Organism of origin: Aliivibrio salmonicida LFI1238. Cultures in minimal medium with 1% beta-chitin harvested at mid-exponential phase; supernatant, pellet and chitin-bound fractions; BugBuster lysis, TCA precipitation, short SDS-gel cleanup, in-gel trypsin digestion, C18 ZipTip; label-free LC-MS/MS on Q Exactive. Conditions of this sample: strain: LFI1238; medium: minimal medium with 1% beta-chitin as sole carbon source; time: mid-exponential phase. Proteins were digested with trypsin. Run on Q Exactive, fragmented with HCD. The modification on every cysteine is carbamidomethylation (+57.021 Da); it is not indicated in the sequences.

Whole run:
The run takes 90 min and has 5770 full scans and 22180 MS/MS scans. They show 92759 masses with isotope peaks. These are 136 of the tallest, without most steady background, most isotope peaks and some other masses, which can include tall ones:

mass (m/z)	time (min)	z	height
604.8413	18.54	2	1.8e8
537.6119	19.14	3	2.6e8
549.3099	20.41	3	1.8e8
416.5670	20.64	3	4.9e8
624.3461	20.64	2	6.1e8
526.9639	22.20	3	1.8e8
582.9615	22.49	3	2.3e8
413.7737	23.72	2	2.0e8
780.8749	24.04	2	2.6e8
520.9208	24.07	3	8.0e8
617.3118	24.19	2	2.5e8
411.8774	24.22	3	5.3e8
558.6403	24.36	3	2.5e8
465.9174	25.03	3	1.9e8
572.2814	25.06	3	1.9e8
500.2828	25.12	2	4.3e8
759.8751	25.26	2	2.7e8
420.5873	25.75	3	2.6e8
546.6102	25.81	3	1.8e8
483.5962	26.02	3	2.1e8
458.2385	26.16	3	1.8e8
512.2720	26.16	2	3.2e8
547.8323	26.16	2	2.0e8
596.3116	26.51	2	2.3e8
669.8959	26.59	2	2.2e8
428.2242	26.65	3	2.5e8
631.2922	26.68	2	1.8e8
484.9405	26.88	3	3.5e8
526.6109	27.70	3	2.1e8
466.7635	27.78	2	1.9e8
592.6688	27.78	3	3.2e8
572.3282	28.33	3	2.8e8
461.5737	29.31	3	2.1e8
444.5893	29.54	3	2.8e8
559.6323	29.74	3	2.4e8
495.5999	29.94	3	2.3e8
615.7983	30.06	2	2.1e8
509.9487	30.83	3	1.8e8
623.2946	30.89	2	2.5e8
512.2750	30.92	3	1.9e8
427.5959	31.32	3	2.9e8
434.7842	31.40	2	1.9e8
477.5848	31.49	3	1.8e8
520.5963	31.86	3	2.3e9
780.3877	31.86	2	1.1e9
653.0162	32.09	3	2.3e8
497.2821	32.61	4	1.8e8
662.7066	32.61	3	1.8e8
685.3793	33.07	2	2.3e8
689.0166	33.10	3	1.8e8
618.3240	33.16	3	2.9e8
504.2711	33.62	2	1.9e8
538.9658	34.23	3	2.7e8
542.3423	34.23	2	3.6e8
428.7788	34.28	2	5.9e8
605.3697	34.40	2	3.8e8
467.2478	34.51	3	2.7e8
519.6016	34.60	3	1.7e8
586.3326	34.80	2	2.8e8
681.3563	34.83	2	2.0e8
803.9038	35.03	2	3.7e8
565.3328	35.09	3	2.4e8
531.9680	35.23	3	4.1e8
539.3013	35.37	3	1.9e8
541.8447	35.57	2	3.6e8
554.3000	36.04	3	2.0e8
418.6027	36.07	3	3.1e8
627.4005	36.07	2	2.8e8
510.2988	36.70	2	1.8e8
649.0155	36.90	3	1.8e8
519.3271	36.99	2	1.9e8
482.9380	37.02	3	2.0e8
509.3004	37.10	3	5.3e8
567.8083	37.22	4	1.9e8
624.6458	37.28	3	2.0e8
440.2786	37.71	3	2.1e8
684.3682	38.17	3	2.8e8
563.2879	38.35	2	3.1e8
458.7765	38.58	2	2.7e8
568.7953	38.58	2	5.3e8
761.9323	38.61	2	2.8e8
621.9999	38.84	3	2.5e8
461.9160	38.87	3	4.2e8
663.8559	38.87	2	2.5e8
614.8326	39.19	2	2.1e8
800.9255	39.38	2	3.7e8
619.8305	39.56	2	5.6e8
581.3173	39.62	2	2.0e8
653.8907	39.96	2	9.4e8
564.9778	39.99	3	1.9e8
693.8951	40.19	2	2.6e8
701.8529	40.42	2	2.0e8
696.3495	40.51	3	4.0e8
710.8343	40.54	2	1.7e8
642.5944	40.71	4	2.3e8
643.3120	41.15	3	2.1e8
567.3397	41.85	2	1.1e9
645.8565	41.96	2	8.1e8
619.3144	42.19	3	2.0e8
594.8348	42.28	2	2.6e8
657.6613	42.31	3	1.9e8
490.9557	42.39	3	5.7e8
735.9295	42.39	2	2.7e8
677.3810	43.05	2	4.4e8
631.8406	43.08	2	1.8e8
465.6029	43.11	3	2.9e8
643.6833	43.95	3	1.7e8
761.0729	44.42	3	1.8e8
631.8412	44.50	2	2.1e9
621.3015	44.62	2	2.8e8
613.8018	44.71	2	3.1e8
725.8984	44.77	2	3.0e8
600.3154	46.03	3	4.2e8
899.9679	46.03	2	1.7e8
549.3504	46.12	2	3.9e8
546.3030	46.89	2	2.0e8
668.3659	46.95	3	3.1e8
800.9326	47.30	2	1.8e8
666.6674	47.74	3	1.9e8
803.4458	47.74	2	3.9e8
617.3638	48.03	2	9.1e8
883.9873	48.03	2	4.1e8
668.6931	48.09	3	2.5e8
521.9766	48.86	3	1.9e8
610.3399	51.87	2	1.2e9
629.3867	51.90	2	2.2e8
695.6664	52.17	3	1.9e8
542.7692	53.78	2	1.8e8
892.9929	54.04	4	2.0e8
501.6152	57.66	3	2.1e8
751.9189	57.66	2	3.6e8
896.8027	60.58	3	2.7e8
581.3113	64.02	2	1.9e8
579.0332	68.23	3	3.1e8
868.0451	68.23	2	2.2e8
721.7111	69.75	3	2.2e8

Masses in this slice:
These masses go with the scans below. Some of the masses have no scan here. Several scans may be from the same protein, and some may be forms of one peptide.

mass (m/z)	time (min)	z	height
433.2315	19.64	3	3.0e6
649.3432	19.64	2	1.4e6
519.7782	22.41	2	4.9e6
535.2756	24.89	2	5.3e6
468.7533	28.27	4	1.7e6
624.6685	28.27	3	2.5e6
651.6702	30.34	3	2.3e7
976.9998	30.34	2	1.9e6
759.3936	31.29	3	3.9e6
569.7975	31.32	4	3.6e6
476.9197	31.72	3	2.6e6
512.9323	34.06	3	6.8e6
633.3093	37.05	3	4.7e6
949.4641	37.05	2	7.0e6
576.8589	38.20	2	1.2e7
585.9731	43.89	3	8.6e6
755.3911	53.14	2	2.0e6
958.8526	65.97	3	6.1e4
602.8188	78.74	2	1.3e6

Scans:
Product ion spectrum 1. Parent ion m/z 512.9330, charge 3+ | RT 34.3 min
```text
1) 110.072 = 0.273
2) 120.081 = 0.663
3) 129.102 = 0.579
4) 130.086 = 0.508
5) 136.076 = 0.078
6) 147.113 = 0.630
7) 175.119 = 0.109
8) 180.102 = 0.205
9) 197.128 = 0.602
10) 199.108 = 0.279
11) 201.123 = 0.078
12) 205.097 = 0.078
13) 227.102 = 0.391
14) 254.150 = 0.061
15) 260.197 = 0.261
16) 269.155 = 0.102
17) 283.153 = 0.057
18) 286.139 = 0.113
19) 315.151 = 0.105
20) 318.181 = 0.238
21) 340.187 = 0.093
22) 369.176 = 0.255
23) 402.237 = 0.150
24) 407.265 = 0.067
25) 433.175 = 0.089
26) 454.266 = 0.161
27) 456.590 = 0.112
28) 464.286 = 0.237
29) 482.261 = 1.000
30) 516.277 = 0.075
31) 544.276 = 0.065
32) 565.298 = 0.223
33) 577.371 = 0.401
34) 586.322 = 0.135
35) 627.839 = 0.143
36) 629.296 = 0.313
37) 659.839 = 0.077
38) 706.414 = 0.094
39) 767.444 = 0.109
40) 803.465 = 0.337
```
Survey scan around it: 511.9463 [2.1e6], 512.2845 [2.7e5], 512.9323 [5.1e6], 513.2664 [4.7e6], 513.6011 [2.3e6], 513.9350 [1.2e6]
Call: none found

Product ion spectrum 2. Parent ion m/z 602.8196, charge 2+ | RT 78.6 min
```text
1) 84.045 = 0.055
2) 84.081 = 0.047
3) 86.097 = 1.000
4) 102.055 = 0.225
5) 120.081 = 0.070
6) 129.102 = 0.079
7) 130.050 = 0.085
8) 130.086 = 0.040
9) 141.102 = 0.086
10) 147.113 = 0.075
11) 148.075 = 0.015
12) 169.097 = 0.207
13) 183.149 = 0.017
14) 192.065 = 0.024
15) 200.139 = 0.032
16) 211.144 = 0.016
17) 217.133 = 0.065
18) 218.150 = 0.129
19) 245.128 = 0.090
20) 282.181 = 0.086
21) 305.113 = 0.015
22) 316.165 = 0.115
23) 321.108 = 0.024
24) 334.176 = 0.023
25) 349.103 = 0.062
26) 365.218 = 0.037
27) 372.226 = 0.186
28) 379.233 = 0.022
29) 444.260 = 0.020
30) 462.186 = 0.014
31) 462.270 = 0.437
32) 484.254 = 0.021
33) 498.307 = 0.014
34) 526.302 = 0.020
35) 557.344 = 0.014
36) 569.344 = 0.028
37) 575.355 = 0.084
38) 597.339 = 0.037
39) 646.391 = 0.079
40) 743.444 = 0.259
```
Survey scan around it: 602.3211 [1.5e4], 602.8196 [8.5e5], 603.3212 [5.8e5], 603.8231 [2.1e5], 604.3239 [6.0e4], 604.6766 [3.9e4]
Call: unidentified

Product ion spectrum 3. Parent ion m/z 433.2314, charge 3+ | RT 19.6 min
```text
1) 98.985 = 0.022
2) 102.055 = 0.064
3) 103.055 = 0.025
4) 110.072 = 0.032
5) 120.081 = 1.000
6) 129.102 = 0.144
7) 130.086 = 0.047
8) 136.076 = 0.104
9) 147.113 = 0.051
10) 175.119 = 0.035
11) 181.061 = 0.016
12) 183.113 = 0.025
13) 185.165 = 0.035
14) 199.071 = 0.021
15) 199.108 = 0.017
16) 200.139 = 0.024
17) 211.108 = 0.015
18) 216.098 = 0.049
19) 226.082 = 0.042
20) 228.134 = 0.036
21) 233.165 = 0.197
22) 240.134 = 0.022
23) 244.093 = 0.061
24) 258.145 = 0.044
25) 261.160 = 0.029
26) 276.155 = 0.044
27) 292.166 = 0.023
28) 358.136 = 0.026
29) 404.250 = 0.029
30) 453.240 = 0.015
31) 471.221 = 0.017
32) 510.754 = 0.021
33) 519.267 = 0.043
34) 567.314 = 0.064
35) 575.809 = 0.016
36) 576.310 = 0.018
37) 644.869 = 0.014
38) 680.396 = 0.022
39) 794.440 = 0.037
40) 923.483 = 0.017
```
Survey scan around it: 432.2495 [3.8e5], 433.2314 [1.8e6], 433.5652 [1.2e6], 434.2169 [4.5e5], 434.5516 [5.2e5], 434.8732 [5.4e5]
Call: FLNENLYKEK (99%)
Source protein: Exported protein, putative phage protein (VSAL_I1922, B6EGM7)
Peak identities: 102.055 -> Imm-E, 120.081 -> Imm-F, 129.102 -> y1-H2O, 130.086 -> y1-NH3, 136.076 -> Imm-Y, 147.113 -> y1, 200.139 -> internal-LN-CO, 216.098 -> internal-NE-CO, 226.082 -> internal-NE-H2O, 228.134 -> internal-LN, 233.165 -> a2, 244.093 -> internal-NE, 258.145 -> y2-H2O, 261.160 -> b2, 276.155 -> y2, 292.166 -> internal-YK, 358.136 -> internal-NEN, 404.250 -> y3, 453.240 -> y7-H2O(2+), 471.221 -> internal-LNEN, 510.754 -> y8-NH3(2+), 519.267 -> y8(2+), 567.314 -> y4, 575.809 -> y9(2+), 576.310 -> y9(2+) 13C, 680.396 -> y5, 794.440 -> y6, 923.483 -> y7

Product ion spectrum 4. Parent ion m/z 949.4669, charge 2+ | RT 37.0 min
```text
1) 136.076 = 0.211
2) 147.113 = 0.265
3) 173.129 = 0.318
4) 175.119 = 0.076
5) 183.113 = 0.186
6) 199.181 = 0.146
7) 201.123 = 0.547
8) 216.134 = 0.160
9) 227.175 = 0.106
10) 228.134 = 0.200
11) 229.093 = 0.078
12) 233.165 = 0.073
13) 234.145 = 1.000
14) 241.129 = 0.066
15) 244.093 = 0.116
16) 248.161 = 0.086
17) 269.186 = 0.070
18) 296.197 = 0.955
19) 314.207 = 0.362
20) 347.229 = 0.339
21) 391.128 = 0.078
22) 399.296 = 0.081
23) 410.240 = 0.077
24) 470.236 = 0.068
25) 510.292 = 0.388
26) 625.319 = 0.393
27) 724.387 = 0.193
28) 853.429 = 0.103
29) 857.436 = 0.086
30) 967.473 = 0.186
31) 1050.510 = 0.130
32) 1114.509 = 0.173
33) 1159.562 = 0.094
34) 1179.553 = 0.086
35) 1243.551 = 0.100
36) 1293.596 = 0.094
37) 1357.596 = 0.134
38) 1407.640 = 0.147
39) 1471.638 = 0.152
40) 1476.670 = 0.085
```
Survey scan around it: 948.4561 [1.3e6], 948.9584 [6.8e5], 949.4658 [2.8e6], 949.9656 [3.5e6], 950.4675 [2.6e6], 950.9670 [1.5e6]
Call: ISILNNEM(+15.99)NEVDYISK (99%)
Source protein: Exported protein, putative phage protein (VSAL_I1922, B6EGM7)
Peak identities: 136.076 -> Imm-Y, 147.113 -> y1, 173.129 -> a2, 183.113 -> b2-H2O, 199.181 -> internal-IL-CO, 201.123 -> b2, 216.134 -> y2-H2O, 227.175 -> internal-IL, 228.134 -> internal-LN, 229.093 -> internal-NN, 234.145 -> y2, 244.093 -> internal-NE, 296.197 -> b3-H2O, 314.207 -> b3, 347.229 -> y3, 391.128 -> internal-NEM(+15.99), 510.292 -> y4, 625.319 -> y5, 724.387 -> y6, 853.429 -> y7, 967.473 -> y8, 1050.510 -> y9-CH4SO, 1114.509 -> y9, 1179.553 -> y10-CH4SO, 1243.551 -> y10, 1293.596 -> y11-CH4SO, 1357.596 -> y11, 1407.640 -> y12-CH4SO, 1471.638 -> y12

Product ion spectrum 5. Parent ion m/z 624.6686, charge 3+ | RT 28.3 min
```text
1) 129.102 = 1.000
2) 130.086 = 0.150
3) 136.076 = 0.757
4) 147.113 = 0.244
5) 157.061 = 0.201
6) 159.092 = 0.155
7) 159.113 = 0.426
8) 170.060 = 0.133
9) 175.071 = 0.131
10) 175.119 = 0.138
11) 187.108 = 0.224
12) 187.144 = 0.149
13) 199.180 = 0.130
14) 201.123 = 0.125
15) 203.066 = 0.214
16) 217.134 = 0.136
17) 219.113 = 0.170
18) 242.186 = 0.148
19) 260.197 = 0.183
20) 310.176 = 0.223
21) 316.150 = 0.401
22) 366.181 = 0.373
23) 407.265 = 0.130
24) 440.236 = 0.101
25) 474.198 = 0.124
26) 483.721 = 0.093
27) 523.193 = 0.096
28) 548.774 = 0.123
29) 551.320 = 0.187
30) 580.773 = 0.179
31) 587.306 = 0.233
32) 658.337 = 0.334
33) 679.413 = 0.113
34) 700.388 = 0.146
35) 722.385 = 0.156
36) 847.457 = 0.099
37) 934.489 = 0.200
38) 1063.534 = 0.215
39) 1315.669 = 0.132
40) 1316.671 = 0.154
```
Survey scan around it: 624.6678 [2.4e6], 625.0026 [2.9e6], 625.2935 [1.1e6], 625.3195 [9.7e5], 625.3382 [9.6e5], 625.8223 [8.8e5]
Call: SDIIKPFNDYKIQYK (99%)
Source protein: Exported protein, putative phage protein (VSAL_I1922, B6EGM7)
Peak identities: 129.102 -> y1-H2O, 130.086 -> y1-NH3, 136.076 -> Imm-Y, 147.113 -> y1, 175.071 -> a2, 203.066 -> b2, 310.176 -> y2, 316.150 -> b3, 474.198 -> internal-PFND, 551.320 -> y4, 658.337 -> y10(2+), 679.413 -> y5, 722.385 -> y11(2+), 1315.669 -> y10, 1316.671 -> y10 13C

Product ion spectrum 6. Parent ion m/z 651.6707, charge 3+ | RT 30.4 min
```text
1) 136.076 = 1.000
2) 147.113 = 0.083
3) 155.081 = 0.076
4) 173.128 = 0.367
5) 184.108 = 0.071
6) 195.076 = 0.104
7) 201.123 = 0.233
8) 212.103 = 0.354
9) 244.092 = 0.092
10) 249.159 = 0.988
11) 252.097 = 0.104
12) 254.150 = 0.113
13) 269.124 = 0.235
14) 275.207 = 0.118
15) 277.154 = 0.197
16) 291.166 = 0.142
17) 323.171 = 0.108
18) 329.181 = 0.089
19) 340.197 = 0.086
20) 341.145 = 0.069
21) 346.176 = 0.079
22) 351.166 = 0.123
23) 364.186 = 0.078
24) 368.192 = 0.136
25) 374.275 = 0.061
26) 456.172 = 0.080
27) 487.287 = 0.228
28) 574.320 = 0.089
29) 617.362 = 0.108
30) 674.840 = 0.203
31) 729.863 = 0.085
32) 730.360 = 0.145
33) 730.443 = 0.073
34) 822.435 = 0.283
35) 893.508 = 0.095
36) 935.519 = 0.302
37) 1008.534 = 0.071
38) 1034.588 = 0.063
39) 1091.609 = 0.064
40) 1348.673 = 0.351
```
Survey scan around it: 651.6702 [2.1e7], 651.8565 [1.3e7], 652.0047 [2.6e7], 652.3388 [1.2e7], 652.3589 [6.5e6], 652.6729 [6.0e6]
Call: YISLQPNEDYINEVKK (99%)
Source protein: Exported protein, putative phage protein (VSAL_I1922, B6EGM7)
Peak identities: 136.076 -> Imm-Y, 147.113 -> y1, 173.128 -> internal-IS-CO, 184.108 -> internal-PN-CO, 201.123 -> internal-IS, 212.103 -> internal-PN, 244.092 -> internal-NE, 249.159 -> a2, 275.207 -> y2, 277.154 -> b2, 329.181 -> internal-SLQ, 341.145 -> internal-PNE, 346.176 -> b3-H2O, 364.186 -> b3, 374.275 -> y3, 456.172 -> internal-PNED, 617.362 -> y5, 674.840 -> y11(2+), 729.863 -> y12-H2O(2+), 730.360 -> y12-NH3(2+), 730.443 -> y6, 893.508 -> y7, 1008.534 -> y8, 1348.673 -> y11

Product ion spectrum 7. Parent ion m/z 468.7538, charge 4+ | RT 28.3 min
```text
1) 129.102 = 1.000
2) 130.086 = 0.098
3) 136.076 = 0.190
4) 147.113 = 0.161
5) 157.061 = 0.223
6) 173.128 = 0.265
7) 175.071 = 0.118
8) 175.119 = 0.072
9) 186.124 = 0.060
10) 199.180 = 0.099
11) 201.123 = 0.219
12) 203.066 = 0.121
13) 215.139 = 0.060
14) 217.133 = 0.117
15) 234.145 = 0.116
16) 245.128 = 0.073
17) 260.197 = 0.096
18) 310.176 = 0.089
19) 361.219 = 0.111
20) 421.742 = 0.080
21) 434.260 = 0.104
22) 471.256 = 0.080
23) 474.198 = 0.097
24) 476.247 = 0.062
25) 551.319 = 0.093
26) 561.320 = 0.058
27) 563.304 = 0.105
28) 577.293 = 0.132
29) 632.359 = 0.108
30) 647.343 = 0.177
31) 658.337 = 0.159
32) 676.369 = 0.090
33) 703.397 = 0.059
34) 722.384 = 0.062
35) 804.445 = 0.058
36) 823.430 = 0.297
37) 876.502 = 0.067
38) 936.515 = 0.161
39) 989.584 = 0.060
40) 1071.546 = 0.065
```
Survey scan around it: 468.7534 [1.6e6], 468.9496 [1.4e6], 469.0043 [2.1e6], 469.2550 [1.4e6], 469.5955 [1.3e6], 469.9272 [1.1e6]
Same neutral mass as scan 5, in a different charge state and at about the same time. Shared peaks include scan 5's b2, y1, y2, y4, y10(2+) and y11(2+).
Call: SDIIKPFNDYKIQYK (99%)
Source protein: Exported protein, putative phage protein (VSAL_I1922, B6EGM7)
Peak identities: 129.102 -> y1-H2O, 130.086 -> y1-NH3, 136.076 -> Imm-Y, 147.113 -> y1, 175.071 -> a2, 203.066 -> b2, 310.176 -> y2, 421.742 -> y6(2+), 474.198 -> internal-PFND, 551.319 -> y4, 658.337 -> y10(2+), 722.384 -> y11(2+), 1071.546 -> y8

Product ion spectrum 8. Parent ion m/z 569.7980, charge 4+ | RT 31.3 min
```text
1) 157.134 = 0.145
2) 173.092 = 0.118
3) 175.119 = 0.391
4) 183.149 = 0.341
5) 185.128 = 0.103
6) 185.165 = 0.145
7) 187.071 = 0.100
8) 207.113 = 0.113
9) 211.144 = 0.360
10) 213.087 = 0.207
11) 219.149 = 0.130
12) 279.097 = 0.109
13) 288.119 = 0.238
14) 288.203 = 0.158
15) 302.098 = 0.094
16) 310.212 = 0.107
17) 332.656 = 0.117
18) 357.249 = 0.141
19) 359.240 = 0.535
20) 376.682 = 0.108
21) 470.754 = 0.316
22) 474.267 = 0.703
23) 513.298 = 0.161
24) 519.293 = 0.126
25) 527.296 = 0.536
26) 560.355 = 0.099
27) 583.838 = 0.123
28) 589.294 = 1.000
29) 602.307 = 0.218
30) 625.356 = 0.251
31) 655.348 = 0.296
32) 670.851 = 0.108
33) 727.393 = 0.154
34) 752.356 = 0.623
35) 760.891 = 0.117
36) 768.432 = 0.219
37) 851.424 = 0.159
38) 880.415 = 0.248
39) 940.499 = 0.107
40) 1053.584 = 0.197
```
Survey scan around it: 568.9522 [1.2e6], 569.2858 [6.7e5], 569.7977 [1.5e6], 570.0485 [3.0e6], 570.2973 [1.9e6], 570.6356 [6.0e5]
Call: IPIVHLHGGEITEGAYDDAIR (99%)
Source protein: UDP-N-acetylglucosamine 2-epimerase (VSAL_I0170, B6EPC7)
Peak identities: 157.134 -> internal-AI-CO, 175.119 -> y1, 183.149 -> a2, 185.128 -> internal-AI, 187.071 -> internal-GE, 211.144 -> b2, 279.097 -> internal-YD, 288.119 -> internal-TEG, 288.203 -> y2, 302.098 -> internal-DDA, 310.212 -> internal-PIV, 359.240 -> y3, 376.682 -> y6(2+), 474.267 -> y4, 527.296 -> b10(2+), 560.355 -> b5, 583.838 -> b11(2+), 589.294 -> y5, 625.356 -> b12-H2O(2+), 727.393 -> b14(2+), 752.356 -> y6, 880.415 -> y8, 1053.584 -> b10

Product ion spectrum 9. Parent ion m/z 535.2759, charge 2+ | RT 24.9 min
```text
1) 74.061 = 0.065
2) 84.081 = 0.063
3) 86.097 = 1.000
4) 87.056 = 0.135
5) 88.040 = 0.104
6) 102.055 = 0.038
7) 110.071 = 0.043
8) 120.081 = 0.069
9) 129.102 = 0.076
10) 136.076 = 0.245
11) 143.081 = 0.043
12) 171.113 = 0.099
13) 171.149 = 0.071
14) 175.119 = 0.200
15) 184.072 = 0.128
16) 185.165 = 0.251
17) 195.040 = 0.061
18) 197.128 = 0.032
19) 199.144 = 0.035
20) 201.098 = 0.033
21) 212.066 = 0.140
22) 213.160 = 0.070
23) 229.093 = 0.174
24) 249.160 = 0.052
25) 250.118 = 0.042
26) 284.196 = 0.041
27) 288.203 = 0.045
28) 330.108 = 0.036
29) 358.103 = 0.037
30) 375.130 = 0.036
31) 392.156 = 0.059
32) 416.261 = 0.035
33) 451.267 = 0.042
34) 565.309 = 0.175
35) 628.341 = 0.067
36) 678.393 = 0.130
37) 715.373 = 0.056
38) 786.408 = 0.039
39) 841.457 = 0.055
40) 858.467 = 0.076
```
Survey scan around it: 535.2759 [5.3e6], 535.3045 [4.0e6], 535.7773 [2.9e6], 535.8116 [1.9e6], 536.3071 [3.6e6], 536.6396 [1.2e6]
Call: NNYINYIR (99%)
Source protein: Exported protein, putative phage protein (VSAL_I1922, B6EGM7)
Peak identities: 86.097 -> Imm-L/I, 87.056 -> a1, 136.076 -> Imm-Y, 175.119 -> y1, 201.098 -> a2, 212.066 -> b2-NH3, 229.093 -> b2, 288.203 -> y2, 375.130 -> b3-NH3, 392.156 -> b3, 451.267 -> y3, 565.309 -> y4, 678.393 -> y5, 841.457 -> y6
Likely also present: IGLASPDQIR/2 at m/z 535.30, with 171.113 -> b2, 284.196 -> b3, 416.261 -> y3, 628.341 -> y5, 715.373 -> y6, 786.408 -> y7

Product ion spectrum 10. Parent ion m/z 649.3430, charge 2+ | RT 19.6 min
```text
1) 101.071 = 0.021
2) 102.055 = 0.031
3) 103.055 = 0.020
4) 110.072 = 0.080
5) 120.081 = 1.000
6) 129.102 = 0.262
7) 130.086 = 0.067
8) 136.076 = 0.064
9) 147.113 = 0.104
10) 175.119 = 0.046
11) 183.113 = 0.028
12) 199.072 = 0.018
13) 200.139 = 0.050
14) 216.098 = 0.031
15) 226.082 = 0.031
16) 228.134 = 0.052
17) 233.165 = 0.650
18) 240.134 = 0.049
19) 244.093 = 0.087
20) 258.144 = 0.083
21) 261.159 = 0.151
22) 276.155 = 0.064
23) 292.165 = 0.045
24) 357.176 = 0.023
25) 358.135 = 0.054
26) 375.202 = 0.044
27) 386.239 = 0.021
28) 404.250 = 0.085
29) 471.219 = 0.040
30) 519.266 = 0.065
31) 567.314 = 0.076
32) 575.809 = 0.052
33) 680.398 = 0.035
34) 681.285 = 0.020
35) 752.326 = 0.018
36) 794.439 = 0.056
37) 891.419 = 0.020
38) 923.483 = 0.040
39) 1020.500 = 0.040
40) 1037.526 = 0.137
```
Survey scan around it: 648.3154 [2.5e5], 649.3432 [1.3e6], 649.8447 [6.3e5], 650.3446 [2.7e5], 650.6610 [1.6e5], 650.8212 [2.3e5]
The same neutral mass as scan 3, at another charge and at about the same time. Shared peaks include that scan's y2, y3, y4, y5, y6, y7, y8(2+) and y9(2+).
Call: FLNENLYKEK (99%)
Source protein: Exported protein, putative phage protein (VSAL_I1922, B6EGM7)
Peak identities: 102.055 -> Imm-E, 120.081 -> Imm-F, 129.102 -> y1-H2O, 130.086 -> y1-NH3, 136.076 -> Imm-Y, 147.113 -> y1, 200.139 -> internal-LN-CO, 216.098 -> internal-NE-CO, 226.082 -> internal-NE-H2O, 228.134 -> internal-LN, 233.165 -> a2, 244.093 -> internal-NE, 258.144 -> y2-H2O, 261.159 -> b2, 276.155 -> y2, 292.165 -> internal-YK, 357.176 -> internal-LNE, 358.135 -> internal-NEN, 375.202 -> b3, 386.239 -> y3-H2O, 404.250 -> y3, 471.219 -> internal-LNEN, 519.266 -> y8(2+), 567.314 -> y4, 575.809 -> y9(2+), 680.398 -> y5, 794.439 -> y6, 923.483 -> y7, 1020.500 -> y8-NH3, 1037.526 -> y8

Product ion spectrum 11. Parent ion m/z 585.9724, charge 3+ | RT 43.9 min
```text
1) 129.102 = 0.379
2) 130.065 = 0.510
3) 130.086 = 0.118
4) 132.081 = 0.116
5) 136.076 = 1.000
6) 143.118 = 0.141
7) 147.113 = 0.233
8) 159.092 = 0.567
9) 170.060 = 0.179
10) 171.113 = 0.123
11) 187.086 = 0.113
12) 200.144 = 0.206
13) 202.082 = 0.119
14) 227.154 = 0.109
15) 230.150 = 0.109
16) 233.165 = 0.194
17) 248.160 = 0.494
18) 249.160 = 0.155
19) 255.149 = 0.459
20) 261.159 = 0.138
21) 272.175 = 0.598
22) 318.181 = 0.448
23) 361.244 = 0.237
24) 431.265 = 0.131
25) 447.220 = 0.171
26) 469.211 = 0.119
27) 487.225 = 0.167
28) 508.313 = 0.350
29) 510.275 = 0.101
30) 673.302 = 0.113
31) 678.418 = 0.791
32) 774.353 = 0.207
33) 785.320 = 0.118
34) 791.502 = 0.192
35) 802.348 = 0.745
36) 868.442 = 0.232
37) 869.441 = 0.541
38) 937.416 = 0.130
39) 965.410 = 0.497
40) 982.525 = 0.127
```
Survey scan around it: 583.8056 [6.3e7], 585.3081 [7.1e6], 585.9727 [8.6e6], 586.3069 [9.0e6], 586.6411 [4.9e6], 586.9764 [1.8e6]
Call: SNERWEYLGIFITK (99%)
Source protein: Exported protein, putative phage protein (VSAL_I1922, B6EGM7)
Peak identities: 129.102 -> y1-H2O, 130.086 -> y1-NH3, 136.076 -> Imm-Y, 143.118 -> internal-LG-CO, 147.113 -> y1, 159.092 -> Imm-W, 171.113 -> internal-LG, 202.082 -> b2, 230.150 -> y2-H2O, 233.165 -> internal-IF-CO, 248.160 -> y2, 261.159 -> internal-IF, 318.181 -> internal-GIF, 361.244 -> y3, 431.265 -> internal-LGIF, 469.211 -> b4-H2O, 487.225 -> b4, 508.313 -> y4, 673.302 -> b5, 678.418 -> y6, 774.353 -> a6, 785.320 -> b6-NH3, 791.502 -> y7, 802.348 -> b6, 937.416 -> a7, 965.410 -> b7

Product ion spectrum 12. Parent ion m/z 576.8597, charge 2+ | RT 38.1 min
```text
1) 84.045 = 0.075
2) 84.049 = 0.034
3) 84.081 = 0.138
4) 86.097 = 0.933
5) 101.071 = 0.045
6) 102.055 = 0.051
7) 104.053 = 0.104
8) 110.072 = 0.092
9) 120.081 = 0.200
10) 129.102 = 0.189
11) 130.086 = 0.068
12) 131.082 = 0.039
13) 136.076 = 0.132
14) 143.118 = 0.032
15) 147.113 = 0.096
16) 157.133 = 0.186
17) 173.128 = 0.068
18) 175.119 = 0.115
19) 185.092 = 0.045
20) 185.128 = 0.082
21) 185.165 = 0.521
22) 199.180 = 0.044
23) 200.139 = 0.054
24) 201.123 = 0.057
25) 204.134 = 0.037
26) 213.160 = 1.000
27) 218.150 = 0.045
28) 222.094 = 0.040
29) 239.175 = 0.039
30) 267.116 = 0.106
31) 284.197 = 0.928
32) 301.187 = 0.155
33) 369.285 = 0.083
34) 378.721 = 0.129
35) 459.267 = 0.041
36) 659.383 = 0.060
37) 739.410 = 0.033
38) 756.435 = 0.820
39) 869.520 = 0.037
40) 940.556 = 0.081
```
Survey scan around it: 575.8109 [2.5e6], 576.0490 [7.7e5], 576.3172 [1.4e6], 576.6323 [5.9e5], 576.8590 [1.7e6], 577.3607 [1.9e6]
Call: VLAIPSLGQVR (99%)
Source protein: UDP-N-acetylglucosamine 2-epimerase (VSAL_I0170, B6EPC7)
Peak identities: 84.045 -> Imm-Q-NH3, 86.097 -> Imm-L/I, 101.071 -> Imm-Q, 157.133 -> internal-LA-CO, 173.128 -> internal-SL-CO, 175.119 -> y1, 185.092 -> internal-PS, 185.128 -> internal-LA, 185.165 -> a2, 201.123 -> internal-SL, 213.160 -> b2, 284.197 -> b3, 378.721 -> y7(2+), 459.267 -> y4, 659.383 -> y6, 739.410 -> y7-NH3, 756.435 -> y7, 869.520 -> y8, 940.556 -> y9

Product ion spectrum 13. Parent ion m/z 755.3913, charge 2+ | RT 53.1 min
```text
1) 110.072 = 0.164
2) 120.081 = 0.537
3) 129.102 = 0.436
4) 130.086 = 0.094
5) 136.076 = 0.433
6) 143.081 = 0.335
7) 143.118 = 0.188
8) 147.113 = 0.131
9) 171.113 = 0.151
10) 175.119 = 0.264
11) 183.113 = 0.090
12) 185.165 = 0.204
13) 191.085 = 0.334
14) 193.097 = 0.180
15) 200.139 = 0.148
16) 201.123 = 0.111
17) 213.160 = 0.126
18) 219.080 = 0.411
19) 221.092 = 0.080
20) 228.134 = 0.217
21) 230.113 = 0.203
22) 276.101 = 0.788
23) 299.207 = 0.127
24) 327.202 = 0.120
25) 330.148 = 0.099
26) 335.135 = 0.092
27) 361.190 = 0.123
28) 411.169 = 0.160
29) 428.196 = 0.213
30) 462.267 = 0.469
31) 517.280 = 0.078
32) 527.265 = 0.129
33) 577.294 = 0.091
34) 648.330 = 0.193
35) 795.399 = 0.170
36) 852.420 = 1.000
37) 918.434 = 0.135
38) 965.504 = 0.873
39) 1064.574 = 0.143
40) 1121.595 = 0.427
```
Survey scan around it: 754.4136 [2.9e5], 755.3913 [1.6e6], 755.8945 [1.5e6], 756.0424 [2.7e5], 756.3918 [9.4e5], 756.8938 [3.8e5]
Call: SMGLGVLGFADSLSR (99%)
Source protein: UDP-N-acetylglucosamine 2-epimerase (VSAL_I0170, B6EPC7)
Peak identities: 120.081 -> Imm-F, 143.118 -> internal-GL-CO, 171.113 -> internal-GL, 175.119 -> y1, 183.113 -> internal-SL-H2O, 185.165 -> internal-VL-CO, 191.085 -> a2, 201.123 -> internal-SL, 213.160 -> internal-VL, 219.080 -> b2, 228.134 -> internal-GLG, 276.101 -> b3, 327.202 -> internal-GLGV, 428.196 -> b5-H2O, 462.267 -> y4, 527.265 -> b6-H2O, 577.294 -> y5, 648.330 -> y6, 795.399 -> y7, 852.420 -> y8, 965.504 -> y9, 1064.574 -> y10, 1121.595 -> y11

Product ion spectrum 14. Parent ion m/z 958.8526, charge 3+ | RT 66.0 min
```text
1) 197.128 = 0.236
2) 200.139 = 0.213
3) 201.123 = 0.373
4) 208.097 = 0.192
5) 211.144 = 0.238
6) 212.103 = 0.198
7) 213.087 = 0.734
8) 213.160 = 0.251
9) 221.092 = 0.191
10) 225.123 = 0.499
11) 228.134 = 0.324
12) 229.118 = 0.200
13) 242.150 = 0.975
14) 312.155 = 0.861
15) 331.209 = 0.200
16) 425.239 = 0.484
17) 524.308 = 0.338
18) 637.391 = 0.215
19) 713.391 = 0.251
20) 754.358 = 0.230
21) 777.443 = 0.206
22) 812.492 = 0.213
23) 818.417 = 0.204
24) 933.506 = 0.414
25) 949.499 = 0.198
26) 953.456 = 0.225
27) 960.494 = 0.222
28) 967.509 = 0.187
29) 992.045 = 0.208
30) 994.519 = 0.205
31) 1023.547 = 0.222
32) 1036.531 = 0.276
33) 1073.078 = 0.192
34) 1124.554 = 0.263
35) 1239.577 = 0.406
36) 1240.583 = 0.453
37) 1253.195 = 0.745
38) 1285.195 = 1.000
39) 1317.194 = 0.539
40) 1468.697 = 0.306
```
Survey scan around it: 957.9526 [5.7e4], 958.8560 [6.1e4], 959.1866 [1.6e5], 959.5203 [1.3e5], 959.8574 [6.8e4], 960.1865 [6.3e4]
Call: LQPDVLVILGDRFEALAAAQTAM(+15.99)IM(+15.99)R (60%)
Source protein: UDP-N-acetylglucosamine 2-epimerase (VSAL_I0170, B6EPC7), if the peptide is right
Peak identities: 225.123 -> b2-NH3, 242.150 -> b2, 754.358 -> y6, 818.417 -> y7-CH4SO, 953.456 -> y8, 960.494 -> y9-CH4SO, 1285.195 -> y24-CH4SO(2+), 1317.194 -> y24(2+)

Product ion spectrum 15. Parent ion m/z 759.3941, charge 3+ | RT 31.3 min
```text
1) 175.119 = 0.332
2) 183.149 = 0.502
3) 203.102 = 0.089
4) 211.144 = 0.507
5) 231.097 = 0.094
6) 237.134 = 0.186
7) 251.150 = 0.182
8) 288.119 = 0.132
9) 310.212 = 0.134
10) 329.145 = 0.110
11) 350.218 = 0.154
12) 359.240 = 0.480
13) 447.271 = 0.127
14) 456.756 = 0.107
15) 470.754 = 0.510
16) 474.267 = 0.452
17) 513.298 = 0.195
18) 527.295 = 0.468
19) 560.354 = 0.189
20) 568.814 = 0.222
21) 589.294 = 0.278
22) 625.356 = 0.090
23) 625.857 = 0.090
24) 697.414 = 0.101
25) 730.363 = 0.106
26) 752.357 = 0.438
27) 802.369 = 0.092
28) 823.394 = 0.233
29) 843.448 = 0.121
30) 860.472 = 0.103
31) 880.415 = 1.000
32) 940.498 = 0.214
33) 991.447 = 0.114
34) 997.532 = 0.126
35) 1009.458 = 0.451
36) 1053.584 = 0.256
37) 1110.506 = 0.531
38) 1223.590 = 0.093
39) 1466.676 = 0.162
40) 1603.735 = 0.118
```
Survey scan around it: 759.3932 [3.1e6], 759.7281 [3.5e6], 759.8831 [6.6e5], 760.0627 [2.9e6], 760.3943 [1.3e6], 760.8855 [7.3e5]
The same neutral mass as scan 8, at another charge and at about the same time. Shared peaks include that scan's b10, b10(2+), y1, y3, y4, y5, y6 and y8.
Call: IPIVHLHGGEITEGAYDDAIR (99%)
Source protein: UDP-N-acetylglucosamine 2-epimerase (VSAL_I0170, B6EPC7)
Peak identities: 175.119 -> y1, 183.149 -> a2, 203.102 -> internal-TE-CO, 211.144 -> b2, 231.097 -> internal-TE, 237.134 -> internal-VH, 251.150 -> internal-HL, 288.119 -> internal-TEG, 310.212 -> internal-PIV, 350.218 -> internal-IVH, 359.240 -> y3, 447.271 -> internal-PIVH, 474.267 -> y4, 527.295 -> b10(2+), 560.354 -> b5, 589.294 -> y5, 625.356 -> b12-H2O(2+), 625.857 -> b12-H2O(2+) 13C, 697.414 -> internal-PIVHLH, 752.357 -> y6, 802.369 -> y15(2+), 823.394 -> y7, 880.415 -> y8, 991.447 -> y9-H2O, 1009.458 -> y9, 1053.584 -> b10, 1110.506 -> y10, 1223.590 -> y11, 1466.676 -> y14, 1603.735 -> y15

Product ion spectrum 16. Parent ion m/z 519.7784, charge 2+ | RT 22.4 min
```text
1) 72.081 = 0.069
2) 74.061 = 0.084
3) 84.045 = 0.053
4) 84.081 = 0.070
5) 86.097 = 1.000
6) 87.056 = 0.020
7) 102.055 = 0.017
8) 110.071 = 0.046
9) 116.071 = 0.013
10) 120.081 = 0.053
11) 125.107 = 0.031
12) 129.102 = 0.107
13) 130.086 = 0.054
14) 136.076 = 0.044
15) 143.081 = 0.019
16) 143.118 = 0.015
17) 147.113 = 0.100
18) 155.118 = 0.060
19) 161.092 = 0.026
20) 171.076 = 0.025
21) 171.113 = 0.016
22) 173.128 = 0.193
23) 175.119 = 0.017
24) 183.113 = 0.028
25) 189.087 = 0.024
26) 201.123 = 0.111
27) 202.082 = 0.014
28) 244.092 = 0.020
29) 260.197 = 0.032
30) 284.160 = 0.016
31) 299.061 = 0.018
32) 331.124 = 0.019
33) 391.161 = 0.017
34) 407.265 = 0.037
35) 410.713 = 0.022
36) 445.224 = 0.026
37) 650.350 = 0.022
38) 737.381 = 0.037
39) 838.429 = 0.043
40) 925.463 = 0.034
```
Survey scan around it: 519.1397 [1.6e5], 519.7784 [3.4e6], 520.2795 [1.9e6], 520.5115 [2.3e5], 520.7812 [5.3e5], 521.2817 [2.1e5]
Call: LSTSNEFLK (99%)
Source protein: Exported protein, putative phage protein (VSAL_I1922, B6EGM7)
Peak identities: 74.061 -> Imm-T, 84.045 -> Imm-E-H2O, 84.081 -> Imm-K-NH3, 86.097 -> Imm-L/I, 87.056 -> Imm-N, 102.055 -> Imm-E, 120.081 -> Imm-F, 129.102 -> y1-H2O, 130.086 -> y1-NH3, 147.113 -> y1, 161.092 -> internal-ST-CO, 171.076 -> internal-ST-H2O, 173.128 -> a2, 183.113 -> b2-H2O, 189.087 -> internal-ST, 201.123 -> b2, 202.082 -> internal-SN, 244.092 -> internal-NE, 260.197 -> y2, 284.160 -> b3-H2O, 331.124 -> internal-SNE, 391.161 -> internal-NEF, 407.265 -> y3, 410.713 -> y7-H2O(2+), 650.350 -> y5, 737.381 -> y6, 838.429 -> y7, 925.463 -> y8

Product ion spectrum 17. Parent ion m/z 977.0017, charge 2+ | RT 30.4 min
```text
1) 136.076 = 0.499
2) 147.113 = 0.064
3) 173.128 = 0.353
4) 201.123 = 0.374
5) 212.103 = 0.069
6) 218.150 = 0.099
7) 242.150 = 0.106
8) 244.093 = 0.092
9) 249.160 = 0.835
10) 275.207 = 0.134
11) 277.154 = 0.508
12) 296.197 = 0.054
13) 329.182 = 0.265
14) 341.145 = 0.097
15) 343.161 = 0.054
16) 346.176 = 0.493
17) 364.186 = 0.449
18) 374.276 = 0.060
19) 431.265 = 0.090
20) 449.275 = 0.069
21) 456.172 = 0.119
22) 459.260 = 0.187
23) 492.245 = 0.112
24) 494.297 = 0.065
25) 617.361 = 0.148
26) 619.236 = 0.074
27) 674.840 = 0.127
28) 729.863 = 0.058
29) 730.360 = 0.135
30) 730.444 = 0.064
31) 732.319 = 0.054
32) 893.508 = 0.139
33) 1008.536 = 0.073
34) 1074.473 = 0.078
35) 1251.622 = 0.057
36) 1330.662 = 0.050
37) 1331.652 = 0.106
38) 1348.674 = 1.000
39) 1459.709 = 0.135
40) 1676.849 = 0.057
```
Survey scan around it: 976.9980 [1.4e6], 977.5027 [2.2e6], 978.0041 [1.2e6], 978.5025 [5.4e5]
Same neutral mass as scan 6, in a different charge state and at about the same time. The peaks in common include that scan's y2, y3, y5, y6, y7, y8, y11 and y11(2+).
Call: YISLQPNEDYINEVKK (99%)
Source protein: Exported protein, putative phage protein (VSAL_I1922, B6EGM7)
Peak identities: 136.076 -> Imm-Y, 147.113 -> y1, 173.128 -> internal-IS-CO, 201.123 -> internal-IS, 212.103 -> internal-PN, 242.150 -> internal-LQ, 244.093 -> internal-NE, 249.160 -> a2, 275.207 -> y2, 277.154 -> b2, 329.182 -> internal-SLQ, 341.145 -> internal-PNE, 343.161 -> internal-NEV, 346.176 -> b3-H2O, 364.186 -> b3, 374.276 -> y3, 456.172 -> internal-PNED, 459.260 -> b4-H2O, 617.361 -> y5, 619.236 -> internal-PNEDY, 674.840 -> y11(2+), 729.863 -> y12-H2O(2+), 730.360 -> y12-NH3(2+), 730.444 -> y6, 732.319 -> internal-PNEDYI, 893.508 -> y7, 1008.536 -> y8, 1251.622 -> y10, 1330.662 -> y11-H2O, 1331.652 -> y11-NH3, 1348.674 -> y11, 1459.709 -> y12-NH3, 1676.849 -> y14

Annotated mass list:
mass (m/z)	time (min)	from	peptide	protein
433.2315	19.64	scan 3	FLNENLYKEK	Exported protein, putative phage protein (B6EGM7)
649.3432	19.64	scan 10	FLNENLYKEK	Exported protein, putative phage protein (B6EGM7)
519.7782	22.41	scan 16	LSTSNEFLK	Exported protein, putative phage protein (B6EGM7)
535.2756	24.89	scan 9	NNYINYIR	Exported protein, putative phage protein (B6EGM7)
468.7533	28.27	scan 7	SDIIKPFNDYKIQYK	Exported protein, putative phage protein (B6EGM7)
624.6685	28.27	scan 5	SDIIKPFNDYKIQYK	Exported protein, putative phage protein (B6EGM7)
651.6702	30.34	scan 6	YISLQPNEDYINEVKK	Exported protein, putative phage protein (B6EGM7)
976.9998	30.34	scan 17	YISLQPNEDYINEVKK	Exported protein, putative phage protein (B6EGM7)
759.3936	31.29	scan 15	IPIVHLHGGEITEGAYDDAIR	UDP-N-acetylglucosamine 2-epimerase (B6EPC7)
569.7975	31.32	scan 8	IPIVHLHGGEITEGAYDDAIR	UDP-N-acetylglucosamine 2-epimerase (B6EPC7)
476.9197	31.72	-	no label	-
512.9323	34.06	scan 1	no label	-
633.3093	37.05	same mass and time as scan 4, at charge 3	ISILNNEM(+15.99)NEVDYISK	Exported protein, putative phage protein (B6EGM7)
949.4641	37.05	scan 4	ISILNNEM(+15.99)NEVDYISK	Exported protein, putative phage protein (B6EGM7)
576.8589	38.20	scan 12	VLAIPSLGQVR	UDP-N-acetylglucosamine 2-epimerase (B6EPC7)
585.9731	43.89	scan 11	SNERWEYLGIFITK	Exported protein, putative phage protein (B6EGM7)
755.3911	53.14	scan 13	SMGLGVLGFADSLSR	UDP-N-acetylglucosamine 2-epimerase (B6EPC7)
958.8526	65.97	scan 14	LQPDVLVILGDRFEALAAAQTAM(+15.99)IM(+15.99)R (uncertain)	UDP-N-acetylglucosamine 2-epimerase (B6EPC7), if the peptide is right
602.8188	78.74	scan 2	no label	-

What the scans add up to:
- Scans 3, 4, 5, 6, 7, 9, 10, 11, 16 and 17: 7 peptides of Exported protein, putative phage protein (VSAL_I1922, B6EGM7). These scans cover residues 63-77, 238-253, 263-278, 317-326, 394-402 and 457-478 of its 741 residues.
- Scans 8, 12, 13 and 15: 3 peptides of UDP-N-acetylglucosamine 2-epimerase (VSAL_I0170, B6EPC7). These scans cover residues 84-98, 125-145 and 273-283 of its 394 residues. Scan 14 may belong here too.